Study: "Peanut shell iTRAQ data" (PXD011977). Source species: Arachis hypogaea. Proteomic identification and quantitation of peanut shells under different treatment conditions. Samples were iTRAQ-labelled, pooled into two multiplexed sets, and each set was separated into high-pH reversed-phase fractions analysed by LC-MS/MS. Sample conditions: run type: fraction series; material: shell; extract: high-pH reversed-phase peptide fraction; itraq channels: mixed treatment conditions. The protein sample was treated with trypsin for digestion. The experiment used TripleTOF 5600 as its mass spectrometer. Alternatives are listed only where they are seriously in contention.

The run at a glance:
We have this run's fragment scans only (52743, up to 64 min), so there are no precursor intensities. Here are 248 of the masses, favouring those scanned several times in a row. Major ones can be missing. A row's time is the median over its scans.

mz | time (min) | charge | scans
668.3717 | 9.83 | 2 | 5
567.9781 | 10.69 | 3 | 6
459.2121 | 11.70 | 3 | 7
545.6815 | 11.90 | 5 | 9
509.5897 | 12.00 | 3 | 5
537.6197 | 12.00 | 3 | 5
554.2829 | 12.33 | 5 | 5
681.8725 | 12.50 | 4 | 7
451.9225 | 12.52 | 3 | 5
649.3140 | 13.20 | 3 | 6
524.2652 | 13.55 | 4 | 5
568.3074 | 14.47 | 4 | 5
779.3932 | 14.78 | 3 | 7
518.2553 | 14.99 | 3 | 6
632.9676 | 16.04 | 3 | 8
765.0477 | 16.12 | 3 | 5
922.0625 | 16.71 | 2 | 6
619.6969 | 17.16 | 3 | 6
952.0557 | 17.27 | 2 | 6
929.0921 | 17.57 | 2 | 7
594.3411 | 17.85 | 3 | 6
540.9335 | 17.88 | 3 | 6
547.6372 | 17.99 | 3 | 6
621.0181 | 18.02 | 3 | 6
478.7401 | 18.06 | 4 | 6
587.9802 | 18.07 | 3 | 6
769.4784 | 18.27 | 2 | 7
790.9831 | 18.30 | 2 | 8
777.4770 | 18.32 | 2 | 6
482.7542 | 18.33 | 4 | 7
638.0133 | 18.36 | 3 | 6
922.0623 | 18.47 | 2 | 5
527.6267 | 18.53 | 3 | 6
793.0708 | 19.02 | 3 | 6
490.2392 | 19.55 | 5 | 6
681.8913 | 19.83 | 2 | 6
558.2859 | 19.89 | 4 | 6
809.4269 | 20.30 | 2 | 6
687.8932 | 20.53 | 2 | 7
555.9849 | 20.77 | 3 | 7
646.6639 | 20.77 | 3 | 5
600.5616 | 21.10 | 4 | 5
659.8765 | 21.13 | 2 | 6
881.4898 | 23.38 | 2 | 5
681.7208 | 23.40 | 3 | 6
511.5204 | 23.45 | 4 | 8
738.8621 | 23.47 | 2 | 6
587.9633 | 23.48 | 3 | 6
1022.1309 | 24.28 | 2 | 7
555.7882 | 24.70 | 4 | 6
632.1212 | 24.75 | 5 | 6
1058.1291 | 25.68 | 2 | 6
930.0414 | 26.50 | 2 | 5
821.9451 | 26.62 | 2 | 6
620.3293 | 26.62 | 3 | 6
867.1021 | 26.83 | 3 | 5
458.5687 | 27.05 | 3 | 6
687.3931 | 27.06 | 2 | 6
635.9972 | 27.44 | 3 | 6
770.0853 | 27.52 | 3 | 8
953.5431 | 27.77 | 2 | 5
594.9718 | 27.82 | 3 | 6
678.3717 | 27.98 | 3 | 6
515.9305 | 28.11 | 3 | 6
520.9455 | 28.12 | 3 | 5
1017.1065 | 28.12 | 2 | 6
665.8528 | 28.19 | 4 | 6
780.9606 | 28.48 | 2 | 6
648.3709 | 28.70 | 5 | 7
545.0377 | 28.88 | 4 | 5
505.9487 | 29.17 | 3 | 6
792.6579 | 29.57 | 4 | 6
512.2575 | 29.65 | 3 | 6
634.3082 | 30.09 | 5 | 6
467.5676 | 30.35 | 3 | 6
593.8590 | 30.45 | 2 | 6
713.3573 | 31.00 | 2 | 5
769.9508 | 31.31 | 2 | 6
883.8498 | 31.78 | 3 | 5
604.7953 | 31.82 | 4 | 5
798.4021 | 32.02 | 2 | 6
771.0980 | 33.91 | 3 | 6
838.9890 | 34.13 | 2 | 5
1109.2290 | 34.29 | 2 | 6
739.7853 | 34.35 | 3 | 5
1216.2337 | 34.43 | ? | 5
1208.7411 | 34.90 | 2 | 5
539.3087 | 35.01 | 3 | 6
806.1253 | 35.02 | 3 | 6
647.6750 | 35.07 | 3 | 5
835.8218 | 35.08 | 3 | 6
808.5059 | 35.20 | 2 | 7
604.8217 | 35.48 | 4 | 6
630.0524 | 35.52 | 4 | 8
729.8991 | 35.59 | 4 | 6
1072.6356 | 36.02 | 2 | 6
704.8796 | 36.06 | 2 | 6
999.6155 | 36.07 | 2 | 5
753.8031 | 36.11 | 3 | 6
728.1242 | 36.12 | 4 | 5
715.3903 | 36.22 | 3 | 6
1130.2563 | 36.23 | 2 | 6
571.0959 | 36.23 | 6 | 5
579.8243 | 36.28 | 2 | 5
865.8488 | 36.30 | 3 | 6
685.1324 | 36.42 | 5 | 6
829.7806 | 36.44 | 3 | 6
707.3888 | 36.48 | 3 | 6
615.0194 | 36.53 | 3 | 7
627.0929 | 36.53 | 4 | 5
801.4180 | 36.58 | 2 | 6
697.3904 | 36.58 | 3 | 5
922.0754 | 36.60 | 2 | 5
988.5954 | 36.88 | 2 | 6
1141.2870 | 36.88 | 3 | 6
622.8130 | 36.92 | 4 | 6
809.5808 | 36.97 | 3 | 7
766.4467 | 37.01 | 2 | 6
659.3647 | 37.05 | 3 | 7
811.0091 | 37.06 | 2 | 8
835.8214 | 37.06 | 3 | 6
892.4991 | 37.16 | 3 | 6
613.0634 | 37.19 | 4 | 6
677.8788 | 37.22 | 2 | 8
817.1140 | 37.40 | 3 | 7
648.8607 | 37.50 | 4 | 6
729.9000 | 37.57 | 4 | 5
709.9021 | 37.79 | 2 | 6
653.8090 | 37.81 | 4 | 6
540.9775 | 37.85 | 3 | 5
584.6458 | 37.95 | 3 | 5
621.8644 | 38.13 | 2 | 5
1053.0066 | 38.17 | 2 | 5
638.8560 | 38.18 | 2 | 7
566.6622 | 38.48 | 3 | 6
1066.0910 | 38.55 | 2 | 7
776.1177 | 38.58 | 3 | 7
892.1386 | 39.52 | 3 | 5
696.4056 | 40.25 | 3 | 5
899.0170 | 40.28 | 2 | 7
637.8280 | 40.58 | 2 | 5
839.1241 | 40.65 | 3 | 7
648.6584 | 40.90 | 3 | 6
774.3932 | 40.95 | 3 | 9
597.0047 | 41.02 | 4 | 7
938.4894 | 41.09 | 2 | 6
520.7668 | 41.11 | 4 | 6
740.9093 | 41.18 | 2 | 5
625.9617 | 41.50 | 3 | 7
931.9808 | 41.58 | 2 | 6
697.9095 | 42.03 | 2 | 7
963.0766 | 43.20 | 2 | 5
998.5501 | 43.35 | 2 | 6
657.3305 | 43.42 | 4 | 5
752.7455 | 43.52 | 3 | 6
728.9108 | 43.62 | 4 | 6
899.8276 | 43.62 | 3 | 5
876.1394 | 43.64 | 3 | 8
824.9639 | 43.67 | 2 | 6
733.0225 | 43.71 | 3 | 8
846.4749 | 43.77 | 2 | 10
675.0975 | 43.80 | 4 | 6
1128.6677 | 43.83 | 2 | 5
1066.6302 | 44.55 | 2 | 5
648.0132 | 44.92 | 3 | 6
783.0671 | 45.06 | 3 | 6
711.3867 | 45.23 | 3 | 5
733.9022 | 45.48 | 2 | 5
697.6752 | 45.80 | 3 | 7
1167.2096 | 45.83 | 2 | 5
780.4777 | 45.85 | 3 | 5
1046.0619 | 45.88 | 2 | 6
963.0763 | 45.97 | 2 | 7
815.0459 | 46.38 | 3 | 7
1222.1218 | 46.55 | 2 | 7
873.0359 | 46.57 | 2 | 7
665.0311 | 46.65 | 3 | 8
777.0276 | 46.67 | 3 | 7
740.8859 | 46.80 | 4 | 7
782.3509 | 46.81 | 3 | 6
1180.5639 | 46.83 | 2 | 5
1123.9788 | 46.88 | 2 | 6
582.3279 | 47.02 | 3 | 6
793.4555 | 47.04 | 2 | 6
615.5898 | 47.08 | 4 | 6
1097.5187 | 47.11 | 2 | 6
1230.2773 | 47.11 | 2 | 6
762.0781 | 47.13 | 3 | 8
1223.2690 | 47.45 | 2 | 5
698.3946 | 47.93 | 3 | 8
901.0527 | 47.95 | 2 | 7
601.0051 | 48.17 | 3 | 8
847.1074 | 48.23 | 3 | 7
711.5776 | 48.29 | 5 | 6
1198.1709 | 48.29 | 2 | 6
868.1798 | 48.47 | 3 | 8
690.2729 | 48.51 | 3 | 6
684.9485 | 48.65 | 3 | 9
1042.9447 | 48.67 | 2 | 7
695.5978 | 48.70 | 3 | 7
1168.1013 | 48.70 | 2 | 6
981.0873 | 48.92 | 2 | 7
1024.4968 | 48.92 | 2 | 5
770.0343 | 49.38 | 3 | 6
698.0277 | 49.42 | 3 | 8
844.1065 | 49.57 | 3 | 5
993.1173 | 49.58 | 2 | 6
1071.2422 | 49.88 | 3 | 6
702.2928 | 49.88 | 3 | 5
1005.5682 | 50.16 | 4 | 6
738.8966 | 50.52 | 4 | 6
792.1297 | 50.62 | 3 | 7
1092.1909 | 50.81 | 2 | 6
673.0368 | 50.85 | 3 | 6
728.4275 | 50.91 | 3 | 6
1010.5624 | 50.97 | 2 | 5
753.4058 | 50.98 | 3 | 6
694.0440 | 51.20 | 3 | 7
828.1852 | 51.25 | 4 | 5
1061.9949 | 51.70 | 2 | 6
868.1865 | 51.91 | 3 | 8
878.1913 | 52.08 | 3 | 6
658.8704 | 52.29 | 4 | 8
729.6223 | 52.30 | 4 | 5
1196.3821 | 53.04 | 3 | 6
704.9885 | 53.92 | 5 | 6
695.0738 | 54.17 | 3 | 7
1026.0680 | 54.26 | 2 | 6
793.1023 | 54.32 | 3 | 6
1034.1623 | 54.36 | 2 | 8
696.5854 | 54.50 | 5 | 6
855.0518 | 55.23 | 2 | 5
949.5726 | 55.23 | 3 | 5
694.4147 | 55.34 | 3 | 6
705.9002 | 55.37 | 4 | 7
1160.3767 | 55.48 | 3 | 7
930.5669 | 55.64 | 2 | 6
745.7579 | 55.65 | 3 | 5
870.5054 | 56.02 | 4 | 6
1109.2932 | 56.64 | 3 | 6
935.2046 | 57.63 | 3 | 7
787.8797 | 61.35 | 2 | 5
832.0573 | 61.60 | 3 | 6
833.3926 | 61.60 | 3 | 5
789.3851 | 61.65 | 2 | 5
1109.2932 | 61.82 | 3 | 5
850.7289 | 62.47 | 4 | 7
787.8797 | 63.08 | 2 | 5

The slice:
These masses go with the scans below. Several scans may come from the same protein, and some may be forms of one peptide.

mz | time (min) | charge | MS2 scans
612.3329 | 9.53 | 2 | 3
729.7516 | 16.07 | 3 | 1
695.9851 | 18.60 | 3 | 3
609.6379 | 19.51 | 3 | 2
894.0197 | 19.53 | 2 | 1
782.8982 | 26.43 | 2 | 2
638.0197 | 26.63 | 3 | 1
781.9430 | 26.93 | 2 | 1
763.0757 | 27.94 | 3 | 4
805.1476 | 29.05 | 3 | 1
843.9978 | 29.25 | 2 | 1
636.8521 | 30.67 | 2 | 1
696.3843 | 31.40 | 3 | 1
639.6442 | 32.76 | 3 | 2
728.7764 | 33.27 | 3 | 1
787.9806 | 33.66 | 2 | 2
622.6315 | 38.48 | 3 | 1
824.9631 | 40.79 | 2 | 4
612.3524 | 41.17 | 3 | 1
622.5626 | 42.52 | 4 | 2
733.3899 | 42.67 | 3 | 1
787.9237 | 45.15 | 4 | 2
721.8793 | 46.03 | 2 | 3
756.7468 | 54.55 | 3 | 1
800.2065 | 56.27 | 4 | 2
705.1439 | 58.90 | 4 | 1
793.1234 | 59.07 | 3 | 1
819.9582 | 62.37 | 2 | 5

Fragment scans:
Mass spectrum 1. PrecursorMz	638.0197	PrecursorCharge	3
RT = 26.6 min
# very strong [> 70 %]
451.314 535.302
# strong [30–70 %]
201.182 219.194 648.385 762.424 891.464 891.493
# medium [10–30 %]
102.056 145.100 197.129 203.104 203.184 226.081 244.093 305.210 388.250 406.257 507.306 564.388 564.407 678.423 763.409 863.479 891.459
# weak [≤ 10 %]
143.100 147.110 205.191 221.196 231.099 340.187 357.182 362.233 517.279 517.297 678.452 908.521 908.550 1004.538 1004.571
Call: (+304.21)-TEINELTENLK(+304.21) (99%)
Labelled peaks: 451.314 -> y1, 564.407 -> y2, 678.452 -> y3, 908.521 -> y5, 406.257 -> b1, 535.302 -> b2, 648.385 -> b3, 762.424 -> b4, 891.464 -> b5, 1004.571 -> b6, 891.493 -> y5-NH3, 517.297 -> b2-H2O, 507.306 -> a2, 226.081 -> internal NE-H2O, 244.093 -> internal NE, 102.056 -> imm E, 305.210 -> cleaved tag

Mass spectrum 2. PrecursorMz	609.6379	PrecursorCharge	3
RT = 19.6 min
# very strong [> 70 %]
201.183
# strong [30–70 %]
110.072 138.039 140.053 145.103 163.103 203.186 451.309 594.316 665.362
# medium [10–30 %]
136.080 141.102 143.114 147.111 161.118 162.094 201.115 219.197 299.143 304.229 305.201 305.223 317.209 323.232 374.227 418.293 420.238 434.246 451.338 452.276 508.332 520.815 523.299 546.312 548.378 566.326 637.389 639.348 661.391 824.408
Call: (+304.21)-SMAAFNANAVGVGSAR (60%); alternatively something unlisted (40%)
Labelled peaks: 594.316 -> b3, 665.362 -> b4, 566.326 -> a3

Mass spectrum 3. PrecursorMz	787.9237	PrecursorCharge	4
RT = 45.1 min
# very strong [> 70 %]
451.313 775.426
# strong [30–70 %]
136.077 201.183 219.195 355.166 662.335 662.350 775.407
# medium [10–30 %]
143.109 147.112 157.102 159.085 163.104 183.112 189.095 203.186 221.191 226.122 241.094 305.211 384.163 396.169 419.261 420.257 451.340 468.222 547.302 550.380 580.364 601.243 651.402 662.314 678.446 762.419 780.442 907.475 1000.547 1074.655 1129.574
Call: (+304.21)-NQDIPQEYTYYGIPSPWLQVK(+304.21) picked at isotope +1 (90%)
Labelled peaks: 451.313 -> y1, 550.380 -> y2, 678.446 -> y3, 1074.655 -> y6, 419.261 -> b1, 662.335 -> b3, 775.426 -> b4, 1000.547 -> b6, 1129.574 -> b7, 468.222 -> internal PSPW, 136.077 -> imm Y, 305.211 -> cleaved tag

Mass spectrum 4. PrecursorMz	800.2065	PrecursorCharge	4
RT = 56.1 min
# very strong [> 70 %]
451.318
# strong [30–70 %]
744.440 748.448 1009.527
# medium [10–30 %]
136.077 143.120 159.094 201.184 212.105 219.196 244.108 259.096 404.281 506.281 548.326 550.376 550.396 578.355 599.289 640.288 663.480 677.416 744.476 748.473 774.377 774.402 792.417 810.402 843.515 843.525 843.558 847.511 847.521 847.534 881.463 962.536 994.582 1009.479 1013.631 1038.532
Call: (+304.21)-SSVVAVFIANEENSAITGVGVDALVK(+304.21) (90%)
Labelled peaks: 451.318 -> y1, 550.396 -> y2, 663.480 -> y3, 578.355 -> b3, 677.416 -> b4, 748.448 -> b5, 847.521 -> b6, 994.582 -> b7

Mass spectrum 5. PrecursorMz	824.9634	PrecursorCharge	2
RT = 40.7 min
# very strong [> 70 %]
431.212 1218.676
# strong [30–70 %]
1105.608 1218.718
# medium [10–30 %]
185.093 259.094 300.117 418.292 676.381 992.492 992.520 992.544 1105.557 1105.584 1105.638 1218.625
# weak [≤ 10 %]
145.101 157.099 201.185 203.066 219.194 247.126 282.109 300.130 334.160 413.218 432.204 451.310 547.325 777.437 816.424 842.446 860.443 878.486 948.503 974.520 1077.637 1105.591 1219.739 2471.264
Call: (+304.21)-IEETTNLIPSDI (99%)
Labelled peaks: 247.126 -> y2, 334.160 -> y3, 431.212 -> y4, 418.292 -> b1, 676.381 -> b3, 777.437 -> b4, 878.486 -> b5, 992.520 -> b6, 1105.608 -> b7, 1218.676 -> b8, 974.520 -> b6-H2O, 816.424 -> prec-NH3++, 157.099 -> internal PS-CO, 185.093 -> internal PS, 203.066 -> internal SD, 259.094 -> internal EE, 282.109 -> internal PSD-H2O, 300.117 -> internal PSD

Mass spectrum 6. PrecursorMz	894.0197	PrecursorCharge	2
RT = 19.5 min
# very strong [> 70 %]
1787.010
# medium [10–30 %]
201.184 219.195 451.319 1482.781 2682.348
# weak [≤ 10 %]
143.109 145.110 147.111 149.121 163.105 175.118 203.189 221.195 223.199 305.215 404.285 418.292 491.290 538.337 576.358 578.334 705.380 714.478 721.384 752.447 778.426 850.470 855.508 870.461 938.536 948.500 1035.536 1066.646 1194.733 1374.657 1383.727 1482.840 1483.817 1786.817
Call: (+304.21)-VSDDLNSITSK(+304.21) (90%)
Labelled peaks: 451.319 -> y1, 1066.646 -> y7, 1383.727 -> y10, 404.285 -> b1, 721.384 -> b4, 948.500 -> b6, 1035.536 -> b7, 1787.010 -> prec, 305.215 -> cleaved tag

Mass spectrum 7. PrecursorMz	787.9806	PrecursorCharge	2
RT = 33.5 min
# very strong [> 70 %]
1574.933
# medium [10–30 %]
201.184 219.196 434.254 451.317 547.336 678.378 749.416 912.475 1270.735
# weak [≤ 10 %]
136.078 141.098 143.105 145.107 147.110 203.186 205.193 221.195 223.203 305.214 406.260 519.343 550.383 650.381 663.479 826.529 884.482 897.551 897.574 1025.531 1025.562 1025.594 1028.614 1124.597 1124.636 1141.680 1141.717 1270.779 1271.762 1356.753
Call: (+304.21)-ELMAYLVK(+304.21) (99%)
Labelled peaks: 451.317 -> y1, 550.383 -> y2, 663.479 -> y3, 826.529 -> y4, 897.574 -> y5, 1028.614 -> y6, 1141.680 -> y7, 434.254 -> b1, 547.336 -> b2, 678.378 -> b3, 749.416 -> b4, 912.475 -> b5, 1025.562 -> b6, 1124.636 -> b7, 406.260 -> a1, 519.343 -> a2, 650.381 -> a3, 884.482 -> a5, 1574.933 -> prec, 136.078 -> imm Y, 305.214 -> cleaved tag

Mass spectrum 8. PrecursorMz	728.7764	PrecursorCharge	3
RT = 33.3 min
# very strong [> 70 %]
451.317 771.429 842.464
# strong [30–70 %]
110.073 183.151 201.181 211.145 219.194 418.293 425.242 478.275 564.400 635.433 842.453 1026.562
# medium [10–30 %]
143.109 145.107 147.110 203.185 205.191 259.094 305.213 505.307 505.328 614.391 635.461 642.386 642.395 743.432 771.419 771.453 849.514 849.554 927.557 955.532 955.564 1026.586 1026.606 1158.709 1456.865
Call: (+304.21)-LSHEALAPLVDVALK(+304.21) (99%)
Labelled peaks: 451.317 -> y1, 564.400 -> y2, 635.433 -> y3, 418.293 -> b1, 505.328 -> b2, 642.386 -> b3, 771.429 -> b4, 842.464 -> b5, 478.275 -> b6++, 1026.586 -> b7, 614.391 -> a3, 743.432 -> a4, 211.145 -> internal PL, 110.073 -> imm H, 305.213 -> cleaved tag

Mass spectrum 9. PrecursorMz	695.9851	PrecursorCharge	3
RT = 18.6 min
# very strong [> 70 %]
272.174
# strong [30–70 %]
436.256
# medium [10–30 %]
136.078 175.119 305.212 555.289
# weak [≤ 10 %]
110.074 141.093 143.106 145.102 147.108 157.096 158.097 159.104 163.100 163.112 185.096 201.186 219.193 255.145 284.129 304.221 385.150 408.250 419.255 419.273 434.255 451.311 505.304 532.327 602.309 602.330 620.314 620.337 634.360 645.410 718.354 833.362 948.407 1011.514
Call: (+304.21)-MPSMSSNVDDYPADPR (90%)
Labelled peaks: 175.119 -> y1, 272.174 -> y2, 555.289 -> y5, 718.354 -> y6, 948.407 -> y8, 436.256 -> b1, 620.337 -> b3, 255.145 -> y2-NH3, 185.096 -> y3-H2O++, 602.330 -> b3-H2O, 136.078 -> imm Y, 305.212 -> cleaved tag

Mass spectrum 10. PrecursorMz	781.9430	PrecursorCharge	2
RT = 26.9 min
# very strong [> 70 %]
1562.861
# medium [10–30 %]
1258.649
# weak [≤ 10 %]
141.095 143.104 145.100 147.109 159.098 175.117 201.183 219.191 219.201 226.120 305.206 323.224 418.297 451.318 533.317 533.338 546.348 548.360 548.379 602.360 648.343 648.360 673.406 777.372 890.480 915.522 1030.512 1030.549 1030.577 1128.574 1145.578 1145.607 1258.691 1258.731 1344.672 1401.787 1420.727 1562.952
Call: (+304.21)-IDDEIASQVIR (99%)
Labelled peaks: 175.117 -> y1, 602.360 -> y5, 673.406 -> y6, 915.522 -> y8, 1030.549 -> y9, 1145.578 -> y10, 418.297 -> b1, 533.317 -> b2, 648.343 -> b3, 890.480 -> b5, 1128.574 -> y10-NH3, 1258.649 -> b9-NH3, 1562.861 -> prec

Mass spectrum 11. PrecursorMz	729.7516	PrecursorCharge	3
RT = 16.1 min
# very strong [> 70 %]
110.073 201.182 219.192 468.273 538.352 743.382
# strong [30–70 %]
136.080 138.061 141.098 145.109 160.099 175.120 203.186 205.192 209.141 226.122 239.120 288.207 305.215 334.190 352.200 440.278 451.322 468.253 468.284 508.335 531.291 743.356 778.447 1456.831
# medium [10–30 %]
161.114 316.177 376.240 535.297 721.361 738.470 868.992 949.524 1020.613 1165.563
Call: LTHVYTAILK(+304.21)PDNELR (90%)
Labelled peaks: 175.120 -> y1, 288.207 -> y2, 531.291 -> y4, 743.356 -> y6, 868.992 -> y12++, 352.200 -> b3, 778.447 -> y11-H2O++, 334.190 -> b3-H2O, 110.073 -> imm H, 305.215 -> cleaved tag

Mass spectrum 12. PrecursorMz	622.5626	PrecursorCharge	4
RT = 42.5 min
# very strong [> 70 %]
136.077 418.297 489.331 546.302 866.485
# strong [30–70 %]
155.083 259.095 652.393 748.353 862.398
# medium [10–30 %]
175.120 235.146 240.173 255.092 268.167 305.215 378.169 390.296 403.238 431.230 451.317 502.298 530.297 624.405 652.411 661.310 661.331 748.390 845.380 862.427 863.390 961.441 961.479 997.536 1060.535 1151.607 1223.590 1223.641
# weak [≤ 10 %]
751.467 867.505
Call: (+304.21)-IAYVDMPGIYVVNSDGSNLR (99%)
Labelled peaks: 175.120 -> y1, 546.302 -> y5, 661.331 -> y6, 748.353 -> y7, 862.398 -> y8, 961.479 -> y9, 1060.535 -> y10, 1223.590 -> y11, 418.297 -> b1, 489.331 -> b2, 652.393 -> b3, 751.467 -> b4, 866.485 -> b5, 997.536 -> b6, 1151.607 -> b8, 845.380 -> y8-NH3, 390.296 -> a1, 624.405 -> a3, 268.167 -> internal PGI, 431.230 -> internal PGIY, 530.297 -> internal PGIYV, 136.077 -> imm Y, 305.215 -> cleaved tag

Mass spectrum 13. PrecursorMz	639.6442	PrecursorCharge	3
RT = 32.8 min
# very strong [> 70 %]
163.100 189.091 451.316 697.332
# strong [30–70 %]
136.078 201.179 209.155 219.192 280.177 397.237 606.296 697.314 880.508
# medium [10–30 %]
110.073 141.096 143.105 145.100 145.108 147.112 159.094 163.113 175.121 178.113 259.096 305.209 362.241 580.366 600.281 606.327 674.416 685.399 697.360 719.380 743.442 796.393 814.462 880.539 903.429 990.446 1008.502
Call: (+304.21)-GEDLDSSLVPFYDR (99%)
Labelled peaks: 175.121 -> y1, 600.281 -> y4, 697.332 -> y5, 796.393 -> y6, 362.241 -> b1, 606.296 -> b3, 719.380 -> b4, 903.429 -> b6-H2O, 136.078 -> imm Y

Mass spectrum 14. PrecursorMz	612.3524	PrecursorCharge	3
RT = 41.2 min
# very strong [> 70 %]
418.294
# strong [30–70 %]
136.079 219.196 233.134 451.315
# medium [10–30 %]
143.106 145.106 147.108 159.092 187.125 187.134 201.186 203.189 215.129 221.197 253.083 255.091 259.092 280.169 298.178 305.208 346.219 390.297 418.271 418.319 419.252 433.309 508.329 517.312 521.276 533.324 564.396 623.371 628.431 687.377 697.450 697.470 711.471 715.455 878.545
Call: not identified

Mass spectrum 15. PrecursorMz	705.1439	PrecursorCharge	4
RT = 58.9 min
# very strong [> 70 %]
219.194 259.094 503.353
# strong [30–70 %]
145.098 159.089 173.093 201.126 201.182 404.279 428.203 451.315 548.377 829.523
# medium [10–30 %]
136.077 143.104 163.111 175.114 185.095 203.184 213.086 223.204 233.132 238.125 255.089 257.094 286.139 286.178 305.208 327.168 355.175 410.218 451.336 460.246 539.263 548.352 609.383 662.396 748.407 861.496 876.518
Call: TALVDAASVSLLLTTTEAAIVDNPK(+304.21) (60%); alternatively something unlisted (40%)
Labelled peaks: 451.315 -> y1, 548.377 -> y2, 876.518 -> y5, 173.093 -> b2, 286.178 -> b3, 145.098 -> a2

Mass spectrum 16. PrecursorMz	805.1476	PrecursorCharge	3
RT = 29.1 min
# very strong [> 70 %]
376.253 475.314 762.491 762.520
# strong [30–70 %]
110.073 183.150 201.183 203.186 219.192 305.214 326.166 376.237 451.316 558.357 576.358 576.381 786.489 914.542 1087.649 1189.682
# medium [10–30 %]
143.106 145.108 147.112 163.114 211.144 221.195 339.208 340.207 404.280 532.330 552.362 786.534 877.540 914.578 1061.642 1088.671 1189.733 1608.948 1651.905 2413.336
Call: (+304.21)-AVTPLQFQHPLDPLTK(+304.21) (99%)
Labelled peaks: 451.316 -> y1, 552.362 -> y2, 762.491 -> y4, 877.540 -> y5, 1087.649 -> y7, 376.253 -> b1, 475.314 -> b2, 576.358 -> b3, 786.489 -> b5, 914.578 -> b6, 1061.642 -> b7, 1189.682 -> b8, 1651.905 -> b12, 558.357 -> b3-H2O, 211.144 -> internal PL, 110.073 -> imm H

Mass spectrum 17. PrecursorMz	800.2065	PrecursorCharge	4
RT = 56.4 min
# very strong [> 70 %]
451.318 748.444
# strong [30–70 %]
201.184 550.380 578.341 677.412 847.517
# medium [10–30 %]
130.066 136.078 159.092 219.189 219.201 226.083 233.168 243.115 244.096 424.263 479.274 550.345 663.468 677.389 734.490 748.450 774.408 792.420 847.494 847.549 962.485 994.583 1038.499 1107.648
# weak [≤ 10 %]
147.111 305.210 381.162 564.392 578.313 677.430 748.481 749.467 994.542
Same precursor as scan 4 and at about the same time. The peaks in common include scan 4's b3, b4, b5, b6, b7, y1 and y3.
Call: (+304.21)-SSVVAVFIANEENSAITGVGVDALVK(+304.21) (90%)
Labelled peaks: 451.318 -> y1, 550.380 -> y2, 663.468 -> y3, 479.274 -> b2, 578.341 -> b3, 677.412 -> b4, 748.450 -> b5, 847.517 -> b6, 994.583 -> b7, 550.345 -> a3, 305.210 -> cleaved tag

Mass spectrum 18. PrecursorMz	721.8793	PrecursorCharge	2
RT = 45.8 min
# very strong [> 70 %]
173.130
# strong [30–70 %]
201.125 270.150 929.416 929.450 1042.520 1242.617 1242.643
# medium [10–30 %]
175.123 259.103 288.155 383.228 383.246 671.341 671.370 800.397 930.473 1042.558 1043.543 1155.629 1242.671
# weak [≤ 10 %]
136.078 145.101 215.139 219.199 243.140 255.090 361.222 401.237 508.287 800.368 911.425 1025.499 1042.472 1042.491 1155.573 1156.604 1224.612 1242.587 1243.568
Call: TVSLLEEYFSVR (99%)
Labelled peaks: 361.222 -> y3, 508.287 -> y4, 671.341 -> y5, 800.397 -> y6, 929.450 -> y7, 1042.520 -> y8, 1242.643 -> y10, 201.125 -> b2, 288.155 -> b3, 401.237 -> b4, 911.425 -> y7-H2O, 1025.499 -> y8-NH3, 1224.612 -> y10-H2O, 270.150 -> b3-H2O, 383.228 -> b4-H2O, 173.130 -> a2, 136.078 -> imm Y

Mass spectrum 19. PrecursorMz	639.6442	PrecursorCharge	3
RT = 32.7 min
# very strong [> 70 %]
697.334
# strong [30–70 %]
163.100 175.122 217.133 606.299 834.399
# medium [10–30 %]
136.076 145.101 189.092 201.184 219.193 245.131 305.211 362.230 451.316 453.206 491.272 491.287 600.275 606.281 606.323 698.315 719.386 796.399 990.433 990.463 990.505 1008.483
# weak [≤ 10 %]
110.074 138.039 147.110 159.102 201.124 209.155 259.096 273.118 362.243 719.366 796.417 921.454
Same precursor as scan 13 and at about the same time. Recurring here: that scan's b3, b4, y1, y4, y5 and y6.
Call: (+304.21)-GEDLDSSLVPFYDR (99%)
Labelled peaks: 175.122 -> y1, 453.206 -> y3, 600.275 -> y4, 697.334 -> y5, 796.399 -> y6, 362.230 -> b1, 491.272 -> b2, 606.299 -> b3, 719.386 -> b4, 834.399 -> b5, 921.454 -> b6, 1008.483 -> b7, 273.118 -> y2-NH3, 990.463 -> b7-H2O, 201.124 -> internal SL, 136.076 -> imm Y, 305.211 -> cleaved tag

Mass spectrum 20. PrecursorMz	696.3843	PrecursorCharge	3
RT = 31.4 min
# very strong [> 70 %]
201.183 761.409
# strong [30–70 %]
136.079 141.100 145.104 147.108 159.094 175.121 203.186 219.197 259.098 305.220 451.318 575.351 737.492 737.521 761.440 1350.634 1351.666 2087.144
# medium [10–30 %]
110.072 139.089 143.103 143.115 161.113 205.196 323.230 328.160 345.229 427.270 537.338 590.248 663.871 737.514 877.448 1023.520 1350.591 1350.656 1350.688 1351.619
Call: (+304.21)-K(+304.21)PETFDWMVGIR (90%)
Labelled peaks: 175.121 -> y1, 345.229 -> y3, 761.409 -> y6, 1023.520 -> y8, 1350.656 -> y11, 737.514 -> b1, 663.871 -> b6++, 427.270 -> y4-NH3, 590.248 -> internal PETFD, 159.094 -> imm W

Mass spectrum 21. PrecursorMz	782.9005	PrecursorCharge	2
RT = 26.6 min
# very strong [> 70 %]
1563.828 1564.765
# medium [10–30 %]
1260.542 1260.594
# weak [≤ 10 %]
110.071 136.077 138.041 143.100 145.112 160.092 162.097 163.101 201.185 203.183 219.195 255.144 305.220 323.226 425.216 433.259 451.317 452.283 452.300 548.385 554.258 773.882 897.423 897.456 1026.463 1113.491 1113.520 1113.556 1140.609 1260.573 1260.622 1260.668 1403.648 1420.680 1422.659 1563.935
Call: (+304.21)-FSETLEEYSR (90%)
Labelled peaks: 425.216 -> y3, 554.258 -> y4, 897.423 -> y7, 1026.463 -> y8, 1113.520 -> y9, 452.283 -> b1, 773.882 -> prec-H2O++, 136.077 -> imm Y

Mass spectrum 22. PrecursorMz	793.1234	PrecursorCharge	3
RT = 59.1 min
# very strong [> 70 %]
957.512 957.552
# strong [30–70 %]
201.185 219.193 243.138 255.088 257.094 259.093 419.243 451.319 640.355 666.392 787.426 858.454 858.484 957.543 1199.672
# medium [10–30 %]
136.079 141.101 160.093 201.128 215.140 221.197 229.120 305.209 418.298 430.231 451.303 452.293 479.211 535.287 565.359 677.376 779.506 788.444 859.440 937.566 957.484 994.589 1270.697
Call: (+304.21)-FTSFAVIEALGSALTNK(+304.21) (99%)
Labelled peaks: 451.319 -> y1, 565.359 -> y2, 779.506 -> y4, 937.566 -> y6, 994.589 -> y7, 640.355 -> b3, 787.426 -> b4, 858.454 -> b5, 957.543 -> b6, 1199.672 -> b8, 1270.697 -> b9

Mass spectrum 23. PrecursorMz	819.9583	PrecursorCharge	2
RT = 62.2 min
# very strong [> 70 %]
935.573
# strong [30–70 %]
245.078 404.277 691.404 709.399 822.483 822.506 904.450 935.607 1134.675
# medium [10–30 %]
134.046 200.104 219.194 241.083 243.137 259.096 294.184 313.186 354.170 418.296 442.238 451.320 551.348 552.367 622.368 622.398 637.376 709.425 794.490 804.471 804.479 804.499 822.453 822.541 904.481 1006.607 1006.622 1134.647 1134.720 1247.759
Call: (+304.21)-VFASIIAQLEED (99%)
Labelled peaks: 134.046 -> y1, 404.277 -> b1, 551.348 -> b2, 622.398 -> b3, 709.425 -> b4, 822.506 -> b5, 935.573 -> b6, 1006.622 -> b7, 1134.675 -> b8, 1247.759 -> b9, 245.078 -> y2-H2O, 691.404 -> b4-H2O, 804.499 -> b5-H2O, 200.104 -> internal AQ, 313.186 -> internal IAQ

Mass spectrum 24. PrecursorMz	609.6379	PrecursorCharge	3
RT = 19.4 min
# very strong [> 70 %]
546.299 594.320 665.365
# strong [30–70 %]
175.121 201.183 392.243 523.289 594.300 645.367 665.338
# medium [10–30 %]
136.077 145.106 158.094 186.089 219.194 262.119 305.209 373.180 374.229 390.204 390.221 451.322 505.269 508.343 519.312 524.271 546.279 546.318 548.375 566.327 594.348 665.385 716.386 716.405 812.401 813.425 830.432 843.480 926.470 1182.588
Call: (+304.21)-SMAAFNANAVGVGSAR (99%)
Labelled peaks: 175.121 -> y1, 390.204 -> y4, 546.299 -> y6, 645.367 -> y7, 716.405 -> y8, 830.432 -> y9, 392.243 -> b1, 523.289 -> b2, 594.320 -> b3, 665.365 -> b4, 926.470 -> b6, 1182.588 -> b9, 158.094 -> y1-NH3, 373.180 -> y4-NH3, 813.425 -> y9-NH3, 505.269 -> b2-H2O, 566.327 -> a3, 186.089 -> internal NA, 262.119 -> internal FN

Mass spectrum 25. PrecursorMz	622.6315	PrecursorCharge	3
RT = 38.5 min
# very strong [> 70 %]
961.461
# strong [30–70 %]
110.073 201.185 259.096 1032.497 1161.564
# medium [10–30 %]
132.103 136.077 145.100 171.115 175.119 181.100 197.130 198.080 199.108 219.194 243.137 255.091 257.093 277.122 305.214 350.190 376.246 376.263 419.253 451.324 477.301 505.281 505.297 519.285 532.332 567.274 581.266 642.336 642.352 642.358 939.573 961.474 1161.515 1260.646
Call: (+304.21)-AEHGFDAEVPTFEI (99%)
Labelled peaks: 132.103 -> y1, 376.246 -> b1, 505.297 -> b2, 642.352 -> b3, 350.190 -> b4++, 961.474 -> b6, 1032.497 -> b7, 1161.564 -> b8, 581.266 -> b8++, 243.137 -> y2-H2O, 477.301 -> a2, 110.073 -> imm H, 305.214 -> cleaved tag

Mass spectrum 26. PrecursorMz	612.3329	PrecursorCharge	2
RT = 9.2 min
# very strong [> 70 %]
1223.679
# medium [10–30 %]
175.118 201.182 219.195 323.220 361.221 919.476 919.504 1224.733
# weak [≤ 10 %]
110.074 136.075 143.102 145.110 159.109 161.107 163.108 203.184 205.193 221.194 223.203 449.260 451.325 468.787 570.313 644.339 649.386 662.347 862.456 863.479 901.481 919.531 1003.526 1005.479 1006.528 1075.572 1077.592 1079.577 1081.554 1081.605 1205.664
Call: (+304.21)-GSISVDSVR (99%)
Labelled peaks: 175.118 -> y1, 361.221 -> y3, 662.347 -> y6, 862.456 -> y8, 449.260 -> b2, 649.386 -> b4, 863.479 -> b6, 644.339 -> y6-H2O

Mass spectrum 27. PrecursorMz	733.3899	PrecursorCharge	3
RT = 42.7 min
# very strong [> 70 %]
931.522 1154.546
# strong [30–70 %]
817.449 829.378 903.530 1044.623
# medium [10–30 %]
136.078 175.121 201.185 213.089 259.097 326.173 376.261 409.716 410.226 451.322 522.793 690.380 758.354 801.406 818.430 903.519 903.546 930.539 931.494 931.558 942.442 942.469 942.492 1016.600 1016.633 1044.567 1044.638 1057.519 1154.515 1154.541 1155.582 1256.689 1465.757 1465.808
Call: (+304.21)-RNDAGLLPDLASFDSFR (99%)
Labelled peaks: 175.121 -> y1, 758.354 -> y6, 829.378 -> y7, 942.469 -> y8, 1154.546 -> y10, 690.380 -> b3, 818.430 -> b5, 931.522 -> b6, 1044.623 -> b7, 1256.689 -> b9, 801.406 -> b5-NH3, 903.530 -> a6, 326.173 -> internal LPD

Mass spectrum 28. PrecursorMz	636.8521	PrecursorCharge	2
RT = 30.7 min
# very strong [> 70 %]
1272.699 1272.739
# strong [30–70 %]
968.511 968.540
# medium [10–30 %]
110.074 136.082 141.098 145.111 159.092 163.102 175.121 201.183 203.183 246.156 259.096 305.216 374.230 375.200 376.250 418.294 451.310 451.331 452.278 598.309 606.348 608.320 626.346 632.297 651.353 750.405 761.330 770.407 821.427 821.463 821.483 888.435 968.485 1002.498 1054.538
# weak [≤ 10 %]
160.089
Call: (+304.21)-FAVLYEAR (99%)
Labelled peaks: 175.121 -> y1, 246.156 -> y2, 375.200 -> y3, 651.353 -> y5, 750.405 -> y6, 821.463 -> y7, 452.278 -> b1, 305.216 -> cleaved tag

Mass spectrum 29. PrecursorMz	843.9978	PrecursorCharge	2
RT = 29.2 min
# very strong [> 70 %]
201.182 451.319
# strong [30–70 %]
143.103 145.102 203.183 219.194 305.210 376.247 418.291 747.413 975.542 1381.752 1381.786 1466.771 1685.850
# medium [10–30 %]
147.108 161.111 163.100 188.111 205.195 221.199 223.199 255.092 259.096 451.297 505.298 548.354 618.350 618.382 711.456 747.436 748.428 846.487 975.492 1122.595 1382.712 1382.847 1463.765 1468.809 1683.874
Call: (+304.21)-AELEVEFIK(+304.21) picked at isotope +1 (90%)
Labelled peaks: 451.319 -> y1, 376.247 -> b1, 505.298 -> b2, 618.382 -> b3, 747.413 -> b4, 846.487 -> b5, 975.542 -> b6, 1122.595 -> b7

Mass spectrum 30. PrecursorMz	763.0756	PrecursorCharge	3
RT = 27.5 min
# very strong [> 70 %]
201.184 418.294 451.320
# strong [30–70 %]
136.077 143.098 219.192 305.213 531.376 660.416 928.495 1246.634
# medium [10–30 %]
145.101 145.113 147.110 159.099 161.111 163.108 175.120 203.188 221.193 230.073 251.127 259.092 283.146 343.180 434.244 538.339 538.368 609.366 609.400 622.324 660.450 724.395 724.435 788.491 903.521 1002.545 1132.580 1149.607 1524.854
Call: (+304.21)-LLEQDNDNLGFDASK(+304.21) (99%)
Labelled peaks: 451.320 -> y1, 928.495 -> y6, 418.294 -> b1, 531.376 -> b2, 660.416 -> b3, 788.491 -> b4, 903.521 -> b5, 1132.580 -> b7, 1246.634 -> b8, 305.213 -> cleaved tag

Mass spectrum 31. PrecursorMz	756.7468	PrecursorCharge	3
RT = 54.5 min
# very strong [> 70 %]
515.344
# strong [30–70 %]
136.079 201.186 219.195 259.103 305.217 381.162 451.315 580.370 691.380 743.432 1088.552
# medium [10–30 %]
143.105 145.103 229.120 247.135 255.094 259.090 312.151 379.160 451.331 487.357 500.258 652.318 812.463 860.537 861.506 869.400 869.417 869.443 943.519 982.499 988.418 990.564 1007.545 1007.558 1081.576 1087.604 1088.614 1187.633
Call: (+304.21)-DYSAQLVVPDVLEFVNR (90%)
Labelled peaks: 1088.552 -> y9, 1187.633 -> y10, 869.443 -> b5, 982.499 -> b6, 1081.576 -> b7, 691.380 -> y12-H2O++, 652.318 -> b3-H2O

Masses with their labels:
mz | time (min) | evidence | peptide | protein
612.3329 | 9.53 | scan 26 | (+304.21)-GSISVDSVR | Dipeptidylpeptidase IV N-terminal domain-containing protein (A0A445BT13)
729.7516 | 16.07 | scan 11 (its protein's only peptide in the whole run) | LTHVYTAILK(+304.21)PDNELR | Calnexin homolog (A0A445DT61) (rests on one peptide)
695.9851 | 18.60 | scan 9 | (+304.21)-MPSMSSNVDDYPADPR | AP-2 complex subunit alpha (A0A445BW90)
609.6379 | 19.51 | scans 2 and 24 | (+304.21)-SMAAFNANAVGVGSAR | GB1/RHD3-type G domain-containing protein (A0A445DQX3)
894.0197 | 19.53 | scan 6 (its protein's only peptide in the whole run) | (+304.21)-VSDDLNSITSK(+304.21) | Protein TPLATE (A0A444YSY4) (rests on one peptide)
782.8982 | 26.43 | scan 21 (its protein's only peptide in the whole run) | (+304.21)-FSETLEEYSR | Fe2OG dioxygenase domain-containing protein (A0A444ZGE3) (rests on one peptide)
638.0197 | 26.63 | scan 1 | (+304.21)-TEINELTENLK(+304.21) | GB1/RHD3-type G domain-containing protein (A0A445DQX3)
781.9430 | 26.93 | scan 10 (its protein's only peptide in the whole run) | (+304.21)-IDDEIASQVIR | Lachrymatory-factor synthase (A0A444YUC9) (rests on one peptide)
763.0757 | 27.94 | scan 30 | (+304.21)-LLEQDNDNLGFDASK(+304.21) | Chaperonin CPN60-like 2 (A0A444XD96)
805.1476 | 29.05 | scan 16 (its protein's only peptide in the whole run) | (+304.21)-AVTPLQFQHPLDPLTK(+304.21) | Amine oxidase (A0A445AXA0) (rests on one peptide)
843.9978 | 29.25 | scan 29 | (+304.21)-AELEVEFIK(+304.21) picked at isotope +1 | Phosphoserine aminotransferase (A0A444WUY4)
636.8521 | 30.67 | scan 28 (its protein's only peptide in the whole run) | (+304.21)-FAVLYEAR | THUMP domain-containing protein (A0A445D7C4) (rests on one peptide)
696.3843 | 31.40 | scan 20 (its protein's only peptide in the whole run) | (+304.21)-K(+304.21)PETFDWMVGIR | IAA-amino acid hydrolase ILR1-like (A0A6B9V3R0) (rests on one peptide)
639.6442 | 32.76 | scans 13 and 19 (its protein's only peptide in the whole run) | (+304.21)-GEDLDSSLVPFYDR | Spermidine hydroxycinnamoyl transferase (A0A444YRA6) (rests on one peptide)
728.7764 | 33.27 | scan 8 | (+304.21)-LSHEALAPLVDVALK(+304.21) | phosphoglucomutase (alpha-D-glucose-1,6-bisphosphate-dependent) (A0A444Z2W0)
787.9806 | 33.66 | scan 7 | (+304.21)-ELMAYLVK(+304.21) | phosphoglucomutase (alpha-D-glucose-1,6-bisphosphate-dependent) (A0A444Z2W0)
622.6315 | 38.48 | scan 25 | (+304.21)-AEHGFDAEVPTFEI | AB hydrolase-1 domain-containing protein (A0A444YSE6)
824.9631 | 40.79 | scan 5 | (+304.21)-IEETTNLIPSDI | Cupin type-1 domain-containing protein (A0A445DN63)
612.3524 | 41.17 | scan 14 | no label | -
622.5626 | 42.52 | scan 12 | (+304.21)-IAYVDMPGIYVVNSDGSNLR | Dipeptidylpeptidase IV N-terminal domain-containing protein (A0A445BT13)
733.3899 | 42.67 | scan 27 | (+304.21)-RNDAGLLPDLASFDSFR | AB hydrolase-1 domain-containing protein (A0A444YSE6)
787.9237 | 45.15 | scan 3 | (+304.21)-NQDIPQEYTYYGIPSPWLQVK(+304.21) picked at isotope +1 | AP-2 complex subunit alpha (A0A445BW90)
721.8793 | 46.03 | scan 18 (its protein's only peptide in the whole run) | TVSLLEEYFSVR | MI domain-containing protein (A0A445EN38) (rests on one peptide)
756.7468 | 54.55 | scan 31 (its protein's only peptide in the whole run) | (+304.21)-DYSAQLVVPDVLEFVNR | Putative L-cysteine desulfhydrase (A0A444XJB6) (rests on one peptide)
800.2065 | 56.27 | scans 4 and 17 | (+304.21)-SSVVAVFIANEENSAITGVGVDALVK(+304.21) | Acetylornithine deacetylase (A0A444ZAW8)
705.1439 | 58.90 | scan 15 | TALVDAASVSLLLTTTEAAIVDNPK(+304.21) (uncertain) | Chaperonin CPN60-like 2 (A0A444XD96), if the peptide is right
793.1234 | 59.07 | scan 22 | (+304.21)-FTSFAVIEALGSALTNK(+304.21) | Serine hydroxymethyltransferase (A0A444ZRW6)
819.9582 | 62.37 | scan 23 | (+304.21)-VFASIIAQLEED | Acetylornithine deacetylase (A0A444ZAW8)

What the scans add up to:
- Scans 1 and 24: 2 peptides of GB1/RHD3-type G domain-containing protein (Ahy_A03g011504, A0A445DQX3). These scans cover residues 388-403 and 737-747 of its 1060 residues. Scan 2 may belong here too.
- Scans 3 and 9: 2 peptides of AP-2 complex subunit alpha (Ahy_A08g039418, A0A445BW90). These scans cover residues 235-255 and 658-673 of its 1023 residues.
- Scans 4, 17 and 23: 2 peptides of Acetylornithine deacetylase (Ahy_B05g079769, A0A444ZAW8). These scans cover residues 153-178 and 425-436 of its 436 residues.
- Scans 7 and 8: 2 peptides of phosphoglucomutase (alpha-D-glucose-1,6-bisphosphate-dependent) (Ahy_A05g022320, A0A444Z2W0). These scans cover residues 459-466 and 551-565 of its 582 residues.
- Scans 12 and 26: 2 peptides of Dipeptidylpeptidase IV N-terminal domain-containing protein (Ahy_A08g038268, A0A445BT13). These scans cover residues 291-299 and 420-439 of its 703 residues.
- Scans 25 and 27: 2 peptides of AB hydrolase-1 domain-containing protein (Ahy_B06g084624, A0A444YSE6). These scans cover residues 496-512 and 701-714 of its 714 residues.